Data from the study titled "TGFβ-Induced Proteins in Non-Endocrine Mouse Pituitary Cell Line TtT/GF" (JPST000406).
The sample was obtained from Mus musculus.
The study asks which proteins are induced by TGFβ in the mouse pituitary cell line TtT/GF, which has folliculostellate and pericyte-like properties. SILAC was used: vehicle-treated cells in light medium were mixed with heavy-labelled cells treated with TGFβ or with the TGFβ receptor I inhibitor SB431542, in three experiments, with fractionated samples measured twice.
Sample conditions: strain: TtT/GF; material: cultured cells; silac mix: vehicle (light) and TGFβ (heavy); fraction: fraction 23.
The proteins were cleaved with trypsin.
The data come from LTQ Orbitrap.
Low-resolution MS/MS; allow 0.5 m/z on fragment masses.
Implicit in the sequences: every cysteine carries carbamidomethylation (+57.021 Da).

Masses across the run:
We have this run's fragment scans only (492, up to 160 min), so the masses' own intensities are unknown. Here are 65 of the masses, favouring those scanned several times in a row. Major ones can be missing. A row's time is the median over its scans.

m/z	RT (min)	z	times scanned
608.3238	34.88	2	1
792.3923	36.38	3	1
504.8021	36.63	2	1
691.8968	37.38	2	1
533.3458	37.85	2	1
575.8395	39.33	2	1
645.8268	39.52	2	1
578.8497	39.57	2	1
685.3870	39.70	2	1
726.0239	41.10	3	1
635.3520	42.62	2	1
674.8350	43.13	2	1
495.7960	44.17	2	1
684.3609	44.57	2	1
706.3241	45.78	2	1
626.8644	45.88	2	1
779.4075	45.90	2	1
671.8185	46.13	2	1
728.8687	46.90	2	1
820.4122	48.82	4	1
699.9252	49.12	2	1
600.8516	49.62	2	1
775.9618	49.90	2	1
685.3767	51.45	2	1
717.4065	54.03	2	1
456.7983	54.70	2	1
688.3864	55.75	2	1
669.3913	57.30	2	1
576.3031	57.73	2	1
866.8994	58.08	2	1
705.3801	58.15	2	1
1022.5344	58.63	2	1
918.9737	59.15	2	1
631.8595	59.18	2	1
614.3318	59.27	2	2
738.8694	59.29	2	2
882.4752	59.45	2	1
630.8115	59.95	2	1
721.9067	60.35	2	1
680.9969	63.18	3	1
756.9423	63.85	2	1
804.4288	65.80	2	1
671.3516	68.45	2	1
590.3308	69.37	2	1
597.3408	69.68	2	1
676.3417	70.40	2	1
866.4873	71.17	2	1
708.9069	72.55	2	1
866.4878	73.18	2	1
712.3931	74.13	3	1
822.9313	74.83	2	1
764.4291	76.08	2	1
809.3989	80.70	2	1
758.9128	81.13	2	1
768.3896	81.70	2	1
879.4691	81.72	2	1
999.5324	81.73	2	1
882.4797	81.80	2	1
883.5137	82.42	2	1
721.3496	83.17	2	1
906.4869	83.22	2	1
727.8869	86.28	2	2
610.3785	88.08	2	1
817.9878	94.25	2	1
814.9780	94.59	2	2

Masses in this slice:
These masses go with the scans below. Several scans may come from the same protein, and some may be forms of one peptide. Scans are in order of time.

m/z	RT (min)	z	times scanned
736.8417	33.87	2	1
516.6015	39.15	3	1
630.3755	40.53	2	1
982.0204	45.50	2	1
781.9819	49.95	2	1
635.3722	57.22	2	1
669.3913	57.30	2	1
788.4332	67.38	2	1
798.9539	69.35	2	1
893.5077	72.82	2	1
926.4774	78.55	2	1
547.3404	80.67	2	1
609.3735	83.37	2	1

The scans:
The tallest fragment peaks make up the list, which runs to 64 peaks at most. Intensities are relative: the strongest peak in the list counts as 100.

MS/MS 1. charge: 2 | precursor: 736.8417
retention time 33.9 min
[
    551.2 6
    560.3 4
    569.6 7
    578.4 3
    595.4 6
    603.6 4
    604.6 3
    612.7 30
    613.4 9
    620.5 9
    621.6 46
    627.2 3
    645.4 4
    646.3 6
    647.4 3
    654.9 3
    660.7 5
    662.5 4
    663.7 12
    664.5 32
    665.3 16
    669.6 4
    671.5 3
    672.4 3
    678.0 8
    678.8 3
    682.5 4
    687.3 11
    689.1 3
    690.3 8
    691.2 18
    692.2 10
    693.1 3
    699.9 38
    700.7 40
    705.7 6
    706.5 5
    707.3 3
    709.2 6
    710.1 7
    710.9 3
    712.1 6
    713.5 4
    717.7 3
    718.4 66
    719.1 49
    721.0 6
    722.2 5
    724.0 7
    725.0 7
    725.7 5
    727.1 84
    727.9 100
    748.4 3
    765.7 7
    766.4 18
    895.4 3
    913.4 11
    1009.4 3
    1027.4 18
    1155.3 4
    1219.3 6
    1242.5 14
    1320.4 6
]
Marked peaks: 727.9 parent-H2O²⁺, 621.6 y10²⁺, 766.4 y6, 1027.4 y8, 665.3 y5, 1242.5 y10, 687.3 y11²⁺, 913.4 y7, 690.3 b6-NH3, 1320.4 b11, 551.2 y4, 560.3 b5, 748.4 y6-H2O, 707.3 b6, 1009.4 y8-H2O, 895.4 y7-H2O
Best hit: VMSQNFTNCHTK[Label:13C(6)]
How sure: almost certain, 99%
Next best: -

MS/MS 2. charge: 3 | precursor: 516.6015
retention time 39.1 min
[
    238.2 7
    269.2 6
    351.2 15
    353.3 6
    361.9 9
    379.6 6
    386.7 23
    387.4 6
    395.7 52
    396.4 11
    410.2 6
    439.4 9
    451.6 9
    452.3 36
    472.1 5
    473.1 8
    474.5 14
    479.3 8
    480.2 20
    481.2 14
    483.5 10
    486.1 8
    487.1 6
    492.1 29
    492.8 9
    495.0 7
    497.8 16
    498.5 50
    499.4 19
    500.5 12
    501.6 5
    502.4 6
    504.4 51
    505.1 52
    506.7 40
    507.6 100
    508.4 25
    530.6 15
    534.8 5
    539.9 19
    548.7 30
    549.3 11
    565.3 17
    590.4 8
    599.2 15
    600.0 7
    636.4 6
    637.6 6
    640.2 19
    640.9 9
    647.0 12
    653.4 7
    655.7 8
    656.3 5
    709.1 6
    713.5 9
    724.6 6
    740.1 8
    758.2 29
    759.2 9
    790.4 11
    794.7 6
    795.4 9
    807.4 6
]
Marked peaks: 395.7 y8²⁺, 452.3 y4, 548.7 b12²⁺, 492.1 b11²⁺, 758.2 b8, 480.2 b5-NH3, 539.9 b12-H2O²⁺, 565.3 y5, 497.8 y15³⁺, 351.2 y3, 599.2 b13²⁺, 647.0 b14-H2O²⁺, 790.4 y8, 439.4 y9²⁺, 759.2 b8+i, 655.7 b14²⁺, 238.2 y2, 636.4 y6, 379.6 b8²⁺
Best hit: GSHSQSSSPGALTLGR[Label:13C(6)]
How sure: almost certain, 99%
Next best: -

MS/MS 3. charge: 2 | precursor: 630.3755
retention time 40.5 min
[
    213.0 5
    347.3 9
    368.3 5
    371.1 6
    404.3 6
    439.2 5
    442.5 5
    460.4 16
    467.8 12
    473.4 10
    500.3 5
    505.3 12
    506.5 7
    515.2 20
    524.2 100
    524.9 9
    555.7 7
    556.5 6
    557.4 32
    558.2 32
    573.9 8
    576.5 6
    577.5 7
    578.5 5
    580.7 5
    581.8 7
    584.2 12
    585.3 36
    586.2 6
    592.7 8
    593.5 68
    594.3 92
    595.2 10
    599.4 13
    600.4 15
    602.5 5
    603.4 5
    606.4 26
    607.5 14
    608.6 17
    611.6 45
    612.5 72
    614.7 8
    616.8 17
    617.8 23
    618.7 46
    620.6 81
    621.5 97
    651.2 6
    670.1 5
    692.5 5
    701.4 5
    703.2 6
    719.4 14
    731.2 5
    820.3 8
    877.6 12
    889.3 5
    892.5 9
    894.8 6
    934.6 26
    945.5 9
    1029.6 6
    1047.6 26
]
Marked peaks: 524.2 y10²⁺, 621.5 parent-H2O²⁺, 1047.6 y10, 934.6 y9, 600.4 y5-H2O, 719.4 y6, 467.8 y9²⁺, 877.6 y8, 505.3 y4, 892.5 b9, 573.9 y11²⁺, 1029.6 y10-H2O, 701.4 y6-H2O, 368.3 y3
Best hit: IVLGGTTIHNTK[Label:13C(6)]
How sure: almost certain, 99%
Next best: -

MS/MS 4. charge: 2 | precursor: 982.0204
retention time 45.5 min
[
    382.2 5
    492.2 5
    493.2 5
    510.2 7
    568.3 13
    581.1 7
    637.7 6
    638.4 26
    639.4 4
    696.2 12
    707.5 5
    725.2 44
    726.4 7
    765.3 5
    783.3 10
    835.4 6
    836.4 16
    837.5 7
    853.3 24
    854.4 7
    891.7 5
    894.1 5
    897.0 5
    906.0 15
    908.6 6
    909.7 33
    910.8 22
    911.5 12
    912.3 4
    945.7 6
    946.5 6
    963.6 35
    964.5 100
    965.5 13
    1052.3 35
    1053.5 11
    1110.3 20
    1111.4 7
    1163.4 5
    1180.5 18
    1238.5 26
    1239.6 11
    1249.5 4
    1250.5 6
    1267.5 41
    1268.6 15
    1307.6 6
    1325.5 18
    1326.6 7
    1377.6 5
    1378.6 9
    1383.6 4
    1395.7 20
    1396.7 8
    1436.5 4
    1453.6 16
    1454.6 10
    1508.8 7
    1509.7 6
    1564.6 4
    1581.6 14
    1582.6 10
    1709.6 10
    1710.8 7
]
Marked peaks: 725.2 y7, 1267.5 y12, 1052.3 y10, 1238.5 b12, 638.4 y6, 853.3 y8, 1110.3 b11, 1395.7 y13, 1325.5 b13, 1180.5 y11, 1453.6 b15, 836.4 y8-NH3, 1268.6 y12+i, 1581.6 b16, 568.3 b6, 911.5 b9 or y17²⁺, 696.2 b7, 1239.6 b12+i, 1053.5 y10+i, 1582.6 b16+i, 1709.6 b17, 783.3 b8, 1454.6 b15+i, 1378.6 y13-NH3, 1396.7 y13+i, 1111.4 b11+i, 1326.6 b13+i, 854.4 y8+i, 837.5 y8-NH3+i, 726.4 y7+i, 510.2 y4, 1710.8 b17+i, 581.1 y5, 835.4 y8-H2O, 1250.5 y12-NH3, 1307.6 b13-H2O, 382.2 y3, 492.2 y4-H2O, 1377.6 y13-H2O, 1163.4 y11-NH3, 765.3 b8-H2O, 639.4 y6+i, 1436.5 b15-NH3, 1564.6 b16-NH3, 1249.5 y12-H2O
Best hit: AAAQLLQSQAQQSGAQQTK[Label:13C(6)]
How sure: almost certain, 99%
Next best: -

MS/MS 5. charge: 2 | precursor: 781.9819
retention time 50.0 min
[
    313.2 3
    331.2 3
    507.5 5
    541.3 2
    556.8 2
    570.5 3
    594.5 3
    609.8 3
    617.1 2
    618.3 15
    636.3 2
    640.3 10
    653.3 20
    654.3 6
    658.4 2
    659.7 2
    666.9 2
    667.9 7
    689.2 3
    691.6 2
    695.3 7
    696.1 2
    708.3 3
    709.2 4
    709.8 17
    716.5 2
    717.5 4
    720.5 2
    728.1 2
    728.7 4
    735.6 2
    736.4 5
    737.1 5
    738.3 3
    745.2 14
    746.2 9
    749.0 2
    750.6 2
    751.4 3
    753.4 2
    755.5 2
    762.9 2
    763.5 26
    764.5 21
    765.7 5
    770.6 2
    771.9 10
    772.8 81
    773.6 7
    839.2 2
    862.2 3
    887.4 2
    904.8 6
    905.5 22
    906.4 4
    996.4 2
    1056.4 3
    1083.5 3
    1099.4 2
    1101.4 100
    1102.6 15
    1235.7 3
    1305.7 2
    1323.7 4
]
Marked peaks: 1101.4 y11, 772.8 parent-H2O²⁺, 905.5 y9, 653.3 b13-H2O²⁺, 618.3 y12²⁺, 1102.6 y11+i, 640.3 b6-H2O, 695.3 y7, 667.9 y13²⁺, 906.4 y9+i, 717.5 y14²⁺, 1323.7 b13, 1056.4 b10, 1235.7 y12, 541.3 b5-H2O, 1305.7 b13-H2O, 658.4 b6, 887.4 y9-H2O, 696.1 y7+i, 755.5 b7
Best hit: EVVK[Label:13C(6)]PVPITSPAVSK[Label:13C(6)]
How sure: almost certain, 99%
Next best: -

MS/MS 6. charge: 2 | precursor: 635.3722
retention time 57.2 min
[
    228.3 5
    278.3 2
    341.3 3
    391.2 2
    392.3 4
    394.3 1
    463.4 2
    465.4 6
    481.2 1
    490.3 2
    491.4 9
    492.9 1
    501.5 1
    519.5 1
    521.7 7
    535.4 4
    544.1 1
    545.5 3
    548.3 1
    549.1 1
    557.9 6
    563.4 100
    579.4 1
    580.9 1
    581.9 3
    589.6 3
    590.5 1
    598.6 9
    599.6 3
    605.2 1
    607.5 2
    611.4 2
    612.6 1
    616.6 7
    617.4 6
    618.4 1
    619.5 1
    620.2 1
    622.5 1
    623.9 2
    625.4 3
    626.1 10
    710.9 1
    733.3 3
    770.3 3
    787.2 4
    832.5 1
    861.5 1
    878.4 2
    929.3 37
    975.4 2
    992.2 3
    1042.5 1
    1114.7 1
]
Marked peaks: 929.3 y8, 626.1 parent-H2O²⁺, 491.4 y4, 465.4 y8²⁺, 228.3 b2, 392.3 y3, 733.3 y6, 341.3 b3, 878.4 b8
Best hit: LNIPVNQVNPR[Label:13C(6)]
How sure: almost certain, 99%
Next best: -

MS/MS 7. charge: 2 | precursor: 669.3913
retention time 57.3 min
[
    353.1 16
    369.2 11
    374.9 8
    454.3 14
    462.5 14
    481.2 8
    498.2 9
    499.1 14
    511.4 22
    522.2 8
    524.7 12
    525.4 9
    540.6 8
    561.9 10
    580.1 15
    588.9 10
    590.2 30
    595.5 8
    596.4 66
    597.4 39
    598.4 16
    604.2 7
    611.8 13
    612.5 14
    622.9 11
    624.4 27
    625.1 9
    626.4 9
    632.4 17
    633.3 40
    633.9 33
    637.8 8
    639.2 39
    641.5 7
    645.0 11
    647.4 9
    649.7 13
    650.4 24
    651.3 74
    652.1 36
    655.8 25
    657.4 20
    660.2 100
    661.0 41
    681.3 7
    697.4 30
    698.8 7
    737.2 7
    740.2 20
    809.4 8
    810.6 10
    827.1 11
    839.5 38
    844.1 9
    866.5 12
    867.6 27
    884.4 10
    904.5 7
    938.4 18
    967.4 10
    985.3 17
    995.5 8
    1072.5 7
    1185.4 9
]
Marked peaks: 660.2 parent-H2O²⁺, 639.2 y6, 839.5 y8, 590.2 y11²⁺, 511.4 y5, 740.2 y7, 938.4 y9, 985.3 b10, 353.1 y3, 580.1 b6-H2O, 454.3 y4, 499.1 b5, 866.5 b9-H2O, 884.4 b9, 967.4 b10-H2O, 1185.4 b12, 481.2 b5-H2O, 809.4 b8-H2O, 1072.5 b11, 681.3 b7-H2O
Best hit: GTIQVVTQGTSLK[Label:13C(6)]
How sure: almost certain, 99%
Next best: -

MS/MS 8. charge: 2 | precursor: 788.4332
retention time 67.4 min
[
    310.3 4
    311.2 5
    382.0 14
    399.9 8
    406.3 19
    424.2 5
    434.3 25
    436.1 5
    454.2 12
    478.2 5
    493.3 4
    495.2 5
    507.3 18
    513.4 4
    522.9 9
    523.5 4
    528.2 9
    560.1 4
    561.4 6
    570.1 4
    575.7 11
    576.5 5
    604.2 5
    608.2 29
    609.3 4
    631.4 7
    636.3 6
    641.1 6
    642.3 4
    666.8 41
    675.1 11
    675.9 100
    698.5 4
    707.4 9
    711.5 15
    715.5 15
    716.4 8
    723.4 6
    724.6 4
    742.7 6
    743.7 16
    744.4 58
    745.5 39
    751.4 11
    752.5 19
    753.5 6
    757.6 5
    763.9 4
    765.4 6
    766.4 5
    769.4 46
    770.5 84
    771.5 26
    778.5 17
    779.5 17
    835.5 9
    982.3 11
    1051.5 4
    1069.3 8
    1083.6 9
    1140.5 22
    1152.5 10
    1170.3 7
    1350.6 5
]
Marked peaks: 675.9 y12²⁺, 666.8 y12-H2O²⁺, 608.2 y5, 1140.5 y10, 406.3 y3, 507.3 y4, 779.5 parent-H2O²⁺, 711.5 y13²⁺, 982.3 y8, 1152.5 b12-H2O, 707.4 y6, 1083.6 y9, 835.5 y7, 1170.3 b12, 723.4 b8-H2O, 436.1 b5, 1350.6 y12, 609.3 y5+i, 1051.5 b11-H2O, 493.3 b6
Best hit: GPAPLGTFQVTTPQR[Label:13C(6)]
How sure: almost certain, 99%
Next best: -

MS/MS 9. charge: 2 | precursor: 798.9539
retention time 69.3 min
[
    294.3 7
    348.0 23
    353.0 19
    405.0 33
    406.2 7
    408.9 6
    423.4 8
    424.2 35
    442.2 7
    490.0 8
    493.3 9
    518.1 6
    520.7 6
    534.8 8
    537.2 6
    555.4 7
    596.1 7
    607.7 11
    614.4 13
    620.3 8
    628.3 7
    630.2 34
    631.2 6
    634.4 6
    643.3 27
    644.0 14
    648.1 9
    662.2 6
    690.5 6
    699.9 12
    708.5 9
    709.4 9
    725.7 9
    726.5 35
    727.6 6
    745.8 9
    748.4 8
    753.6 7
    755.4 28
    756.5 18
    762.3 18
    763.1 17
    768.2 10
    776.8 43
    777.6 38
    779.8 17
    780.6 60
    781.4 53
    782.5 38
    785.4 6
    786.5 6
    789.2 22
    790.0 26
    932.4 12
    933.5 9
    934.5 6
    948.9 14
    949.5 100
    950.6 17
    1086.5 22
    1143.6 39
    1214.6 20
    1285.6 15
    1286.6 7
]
Marked peaks: 949.5 y8, 1143.6 y10, 630.2 b7-H2O, 643.3 y12²⁺ or b13-H2O²⁺, 790.0 parent-H2O²⁺, 1086.5 y9, 1214.6 y11, 950.6 y8+i, 1285.6 y12 or b13-H2O, 607.7 y11²⁺, 493.3 b6-H2O, 534.8 y9-H2O²⁺, 620.3 a7, 631.2 b7-H2O+i, 634.4 y5
Best hit: TPIAAGHPSMNLLLR[Label:13C(6)]
How sure: almost certain, 99%
Next best: -

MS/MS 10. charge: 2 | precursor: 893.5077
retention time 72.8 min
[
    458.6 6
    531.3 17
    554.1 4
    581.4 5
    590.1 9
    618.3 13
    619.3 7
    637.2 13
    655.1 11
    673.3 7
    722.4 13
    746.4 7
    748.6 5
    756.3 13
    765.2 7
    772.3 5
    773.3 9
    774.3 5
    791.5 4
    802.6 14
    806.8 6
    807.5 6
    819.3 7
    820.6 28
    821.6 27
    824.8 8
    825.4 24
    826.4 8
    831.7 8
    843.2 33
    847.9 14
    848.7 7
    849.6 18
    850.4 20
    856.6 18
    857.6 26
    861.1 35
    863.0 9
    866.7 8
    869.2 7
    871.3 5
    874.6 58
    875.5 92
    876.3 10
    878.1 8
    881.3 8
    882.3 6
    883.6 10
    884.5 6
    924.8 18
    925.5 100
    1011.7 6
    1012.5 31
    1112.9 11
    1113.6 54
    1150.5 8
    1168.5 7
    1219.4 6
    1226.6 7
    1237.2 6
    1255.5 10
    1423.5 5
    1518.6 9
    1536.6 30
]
Marked peaks: 925.5 y9, 1113.6 y11, 843.2 b10-H2O, 1012.5 y10, 1536.6 b17, 531.3 y5, 756.3 b9-H2O, 618.3 y6, 655.1 b8-H2O, 1255.5 b14, 1150.5 b13-H2O, 673.3 b8, 1168.5 b13, 1226.6 y12, 746.4 a9, 774.3 b9
Best hit: ALSSGGSITSPPLSPALPK[Label:13C(6)]
How sure: almost certain, 99%
Next best: -

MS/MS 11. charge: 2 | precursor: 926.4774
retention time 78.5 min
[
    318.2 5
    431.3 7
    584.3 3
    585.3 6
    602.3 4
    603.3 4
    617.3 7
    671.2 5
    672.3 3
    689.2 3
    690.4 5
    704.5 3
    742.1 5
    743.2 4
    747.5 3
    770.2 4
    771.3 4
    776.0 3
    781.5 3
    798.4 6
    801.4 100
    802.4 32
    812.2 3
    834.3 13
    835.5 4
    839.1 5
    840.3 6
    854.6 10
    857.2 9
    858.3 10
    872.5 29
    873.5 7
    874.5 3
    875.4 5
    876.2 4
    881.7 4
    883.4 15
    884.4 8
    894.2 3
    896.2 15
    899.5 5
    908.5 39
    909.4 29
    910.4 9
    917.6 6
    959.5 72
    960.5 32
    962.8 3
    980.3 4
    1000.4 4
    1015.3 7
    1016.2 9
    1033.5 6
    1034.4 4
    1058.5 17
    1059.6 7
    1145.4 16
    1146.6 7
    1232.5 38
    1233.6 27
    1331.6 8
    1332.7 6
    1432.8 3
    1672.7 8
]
Marked peaks: 801.4 y6, 959.5 y8, 1232.5 y11, 960.5 y8+i, 802.4 y6+i, 872.5 y7, 1233.6 y11+i, 1058.5 y9, 1145.4 y10, 834.3 y15²⁺, 854.6 y7-H2O, 1331.6 y12, 873.5 y7+i, 431.3 y3, 1059.6 y9+i, 617.3 y4, 1332.7 y12+i, 1033.5 b11-H2O, 917.6 parent-H2O²⁺, 690.4 b7-NH3, 875.4 b9-H2O, 318.2 y2, 603.3 b6-NH3, 980.3 b10, 602.3 b6-H2O, 689.2 b7-H2O, 1432.8 y13, 704.5 y5
Best hit: ANSFTVSSVSAPSWLHR[Label:13C(6)]
How sure: almost certain, 99%
Next best: -

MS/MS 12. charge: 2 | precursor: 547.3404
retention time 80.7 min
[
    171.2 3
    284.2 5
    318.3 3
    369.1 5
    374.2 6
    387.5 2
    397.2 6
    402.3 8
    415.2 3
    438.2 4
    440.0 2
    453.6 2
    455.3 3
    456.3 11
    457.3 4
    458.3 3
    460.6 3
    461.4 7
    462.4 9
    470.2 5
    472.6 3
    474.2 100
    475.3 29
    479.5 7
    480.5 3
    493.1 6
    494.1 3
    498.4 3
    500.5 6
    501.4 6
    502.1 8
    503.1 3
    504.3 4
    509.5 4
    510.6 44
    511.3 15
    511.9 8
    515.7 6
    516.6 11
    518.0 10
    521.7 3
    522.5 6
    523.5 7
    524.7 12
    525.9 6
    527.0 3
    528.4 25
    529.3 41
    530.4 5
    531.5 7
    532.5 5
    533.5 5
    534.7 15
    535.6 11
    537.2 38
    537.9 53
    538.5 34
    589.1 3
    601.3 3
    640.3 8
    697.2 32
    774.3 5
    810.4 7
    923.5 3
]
Marked peaks: 537.9 parent-H2O²⁺, 697.2 y7, 462.4 y9²⁺, 640.3 y6, 810.4 y8, 397.2 b4, 284.2 b3, 171.2 b2, 601.3 b6
Best hit: VALIGFPSVGK[Label:13C(6)]
How sure: almost certain, 98%
Next best: -

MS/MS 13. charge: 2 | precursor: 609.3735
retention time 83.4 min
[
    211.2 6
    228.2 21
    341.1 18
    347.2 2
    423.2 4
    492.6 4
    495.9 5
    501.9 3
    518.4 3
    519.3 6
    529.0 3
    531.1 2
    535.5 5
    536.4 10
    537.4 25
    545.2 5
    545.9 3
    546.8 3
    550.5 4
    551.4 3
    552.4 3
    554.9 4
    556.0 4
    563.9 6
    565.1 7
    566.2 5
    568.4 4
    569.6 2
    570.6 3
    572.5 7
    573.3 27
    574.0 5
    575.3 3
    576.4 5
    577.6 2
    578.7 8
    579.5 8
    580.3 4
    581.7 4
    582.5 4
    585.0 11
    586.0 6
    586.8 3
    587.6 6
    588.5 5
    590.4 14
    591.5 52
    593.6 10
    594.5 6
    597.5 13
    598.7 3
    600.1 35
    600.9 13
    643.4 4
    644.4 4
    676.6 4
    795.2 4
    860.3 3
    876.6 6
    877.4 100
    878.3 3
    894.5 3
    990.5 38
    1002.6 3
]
Marked peaks: 877.4 y8, 990.5 y9, 600.1 parent-H2O²⁺, 228.2 b2, 341.1 b3, 536.4 y5, 519.3 y5-NH3, 876.6 b8-H2O, 423.2 y4, 878.3 y8+i, 894.5 b8
Best hit: VQIPIMLVGNK[Label:13C(6)]
How sure: almost certain, 99%
Next best: -

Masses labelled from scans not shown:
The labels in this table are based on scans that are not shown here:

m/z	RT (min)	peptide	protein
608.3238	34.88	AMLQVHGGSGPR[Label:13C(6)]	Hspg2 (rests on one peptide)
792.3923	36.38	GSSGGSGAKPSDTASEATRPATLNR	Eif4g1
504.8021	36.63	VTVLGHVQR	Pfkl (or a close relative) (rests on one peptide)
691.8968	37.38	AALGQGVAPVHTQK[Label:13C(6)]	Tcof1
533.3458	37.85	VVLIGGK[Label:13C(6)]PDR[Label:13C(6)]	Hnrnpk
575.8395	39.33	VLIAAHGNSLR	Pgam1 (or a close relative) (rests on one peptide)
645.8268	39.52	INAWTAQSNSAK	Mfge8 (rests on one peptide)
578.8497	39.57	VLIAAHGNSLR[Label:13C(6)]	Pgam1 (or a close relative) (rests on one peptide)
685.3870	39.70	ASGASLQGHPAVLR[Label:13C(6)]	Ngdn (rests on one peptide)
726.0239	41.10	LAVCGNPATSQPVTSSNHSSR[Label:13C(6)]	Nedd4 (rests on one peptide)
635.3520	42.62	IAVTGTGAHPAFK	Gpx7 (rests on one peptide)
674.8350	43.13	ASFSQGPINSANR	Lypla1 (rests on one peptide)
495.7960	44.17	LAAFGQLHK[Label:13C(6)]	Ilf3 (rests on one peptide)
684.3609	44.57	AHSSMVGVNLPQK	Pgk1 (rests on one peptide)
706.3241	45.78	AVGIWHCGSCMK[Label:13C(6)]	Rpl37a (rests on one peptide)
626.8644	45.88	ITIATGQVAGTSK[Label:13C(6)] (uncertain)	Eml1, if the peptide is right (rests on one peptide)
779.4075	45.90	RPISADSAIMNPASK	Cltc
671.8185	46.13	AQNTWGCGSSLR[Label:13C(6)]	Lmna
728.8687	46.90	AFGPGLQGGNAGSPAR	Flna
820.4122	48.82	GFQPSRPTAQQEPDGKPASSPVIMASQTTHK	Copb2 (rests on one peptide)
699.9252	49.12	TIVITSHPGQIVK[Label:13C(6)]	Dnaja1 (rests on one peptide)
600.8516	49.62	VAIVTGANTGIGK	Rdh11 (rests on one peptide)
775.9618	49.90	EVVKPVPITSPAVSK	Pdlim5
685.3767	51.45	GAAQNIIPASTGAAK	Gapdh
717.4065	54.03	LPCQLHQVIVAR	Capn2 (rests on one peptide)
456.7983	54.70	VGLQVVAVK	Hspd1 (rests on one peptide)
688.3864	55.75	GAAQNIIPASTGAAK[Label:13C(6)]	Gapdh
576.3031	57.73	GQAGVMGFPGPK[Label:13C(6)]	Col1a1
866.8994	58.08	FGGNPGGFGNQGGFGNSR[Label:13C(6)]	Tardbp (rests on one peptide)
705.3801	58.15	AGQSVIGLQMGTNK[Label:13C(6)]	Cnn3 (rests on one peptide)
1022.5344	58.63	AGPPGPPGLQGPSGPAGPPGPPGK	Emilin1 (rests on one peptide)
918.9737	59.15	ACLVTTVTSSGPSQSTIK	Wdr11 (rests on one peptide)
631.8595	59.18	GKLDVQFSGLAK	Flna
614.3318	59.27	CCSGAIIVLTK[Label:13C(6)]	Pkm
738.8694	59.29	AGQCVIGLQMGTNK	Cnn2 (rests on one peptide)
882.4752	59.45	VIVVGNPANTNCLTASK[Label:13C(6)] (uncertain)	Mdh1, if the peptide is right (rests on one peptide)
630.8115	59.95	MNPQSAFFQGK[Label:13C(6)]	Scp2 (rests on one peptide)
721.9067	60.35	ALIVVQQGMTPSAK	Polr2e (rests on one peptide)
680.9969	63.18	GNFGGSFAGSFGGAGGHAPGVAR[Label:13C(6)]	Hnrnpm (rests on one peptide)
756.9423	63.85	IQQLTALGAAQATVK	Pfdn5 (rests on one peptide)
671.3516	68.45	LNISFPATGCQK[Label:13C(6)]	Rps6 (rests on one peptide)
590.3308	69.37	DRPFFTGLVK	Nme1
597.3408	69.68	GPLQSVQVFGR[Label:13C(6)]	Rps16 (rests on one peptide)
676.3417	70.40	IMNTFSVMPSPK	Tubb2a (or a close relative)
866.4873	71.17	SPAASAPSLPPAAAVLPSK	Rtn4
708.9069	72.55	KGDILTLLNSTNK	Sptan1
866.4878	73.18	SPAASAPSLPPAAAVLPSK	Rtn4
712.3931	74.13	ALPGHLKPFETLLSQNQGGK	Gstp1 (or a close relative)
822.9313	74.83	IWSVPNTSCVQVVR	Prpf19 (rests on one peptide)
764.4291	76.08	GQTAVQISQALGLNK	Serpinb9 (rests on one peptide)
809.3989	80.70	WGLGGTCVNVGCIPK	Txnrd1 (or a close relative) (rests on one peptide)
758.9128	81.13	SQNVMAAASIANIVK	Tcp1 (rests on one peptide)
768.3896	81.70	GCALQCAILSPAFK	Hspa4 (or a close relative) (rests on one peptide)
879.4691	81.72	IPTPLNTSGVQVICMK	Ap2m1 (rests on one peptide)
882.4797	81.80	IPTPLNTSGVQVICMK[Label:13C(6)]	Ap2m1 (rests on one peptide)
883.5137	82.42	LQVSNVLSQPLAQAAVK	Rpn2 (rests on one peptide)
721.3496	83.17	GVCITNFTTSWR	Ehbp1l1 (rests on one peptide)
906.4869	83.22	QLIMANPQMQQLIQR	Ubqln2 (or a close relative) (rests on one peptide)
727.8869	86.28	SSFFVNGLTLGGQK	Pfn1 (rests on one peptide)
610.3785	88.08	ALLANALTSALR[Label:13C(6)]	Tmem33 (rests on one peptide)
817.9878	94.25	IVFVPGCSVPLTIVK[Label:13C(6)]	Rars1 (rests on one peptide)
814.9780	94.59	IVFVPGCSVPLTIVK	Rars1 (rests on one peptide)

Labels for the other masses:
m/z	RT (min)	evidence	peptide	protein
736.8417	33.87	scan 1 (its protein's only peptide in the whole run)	VMSQNFTNCHTK[Label:13C(6)]	G3bp1 (rests on one peptide)
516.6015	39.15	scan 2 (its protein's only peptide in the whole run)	GSHSQSSSPGALTLGR[Label:13C(6)]	Syn1 (rests on one peptide)
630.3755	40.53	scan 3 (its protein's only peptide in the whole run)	IVLGGTTIHNTK[Label:13C(6)]	Vps45 (rests on one peptide)
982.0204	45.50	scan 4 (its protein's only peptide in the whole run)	AAAQLLQSQAQQSGAQQTK[Label:13C(6)]	Septin11 (rests on one peptide)
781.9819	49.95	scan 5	EVVK[Label:13C(6)]PVPITSPAVSK[Label:13C(6)]	Pdlim5
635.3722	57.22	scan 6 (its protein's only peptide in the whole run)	LNIPVNQVNPR[Label:13C(6)]	Atp1a1 (rests on one peptide)
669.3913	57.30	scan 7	GTIQVVTQGTSLK[Label:13C(6)]	Phgdh
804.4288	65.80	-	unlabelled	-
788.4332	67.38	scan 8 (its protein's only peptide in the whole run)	GPAPLGTFQVTTPQR[Label:13C(6)]	Lbr (rests on one peptide)
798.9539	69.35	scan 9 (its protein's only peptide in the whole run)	TPIAAGHPSMNLLLR[Label:13C(6)]	Idh3a (rests on one peptide)
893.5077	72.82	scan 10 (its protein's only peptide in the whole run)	ALSSGGSITSPPLSPALPK[Label:13C(6)]	Gigyf2 (rests on one peptide)
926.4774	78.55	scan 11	ANSFTVSSVSAPSWLHR[Label:13C(6)]	Hdlbp
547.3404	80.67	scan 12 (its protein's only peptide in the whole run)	VALIGFPSVGK[Label:13C(6)]	Drg2 (rests on one peptide)
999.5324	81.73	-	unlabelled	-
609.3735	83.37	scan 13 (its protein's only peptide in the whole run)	VQIPIMLVGNK[Label:13C(6)]	Rheb (rests on one peptide)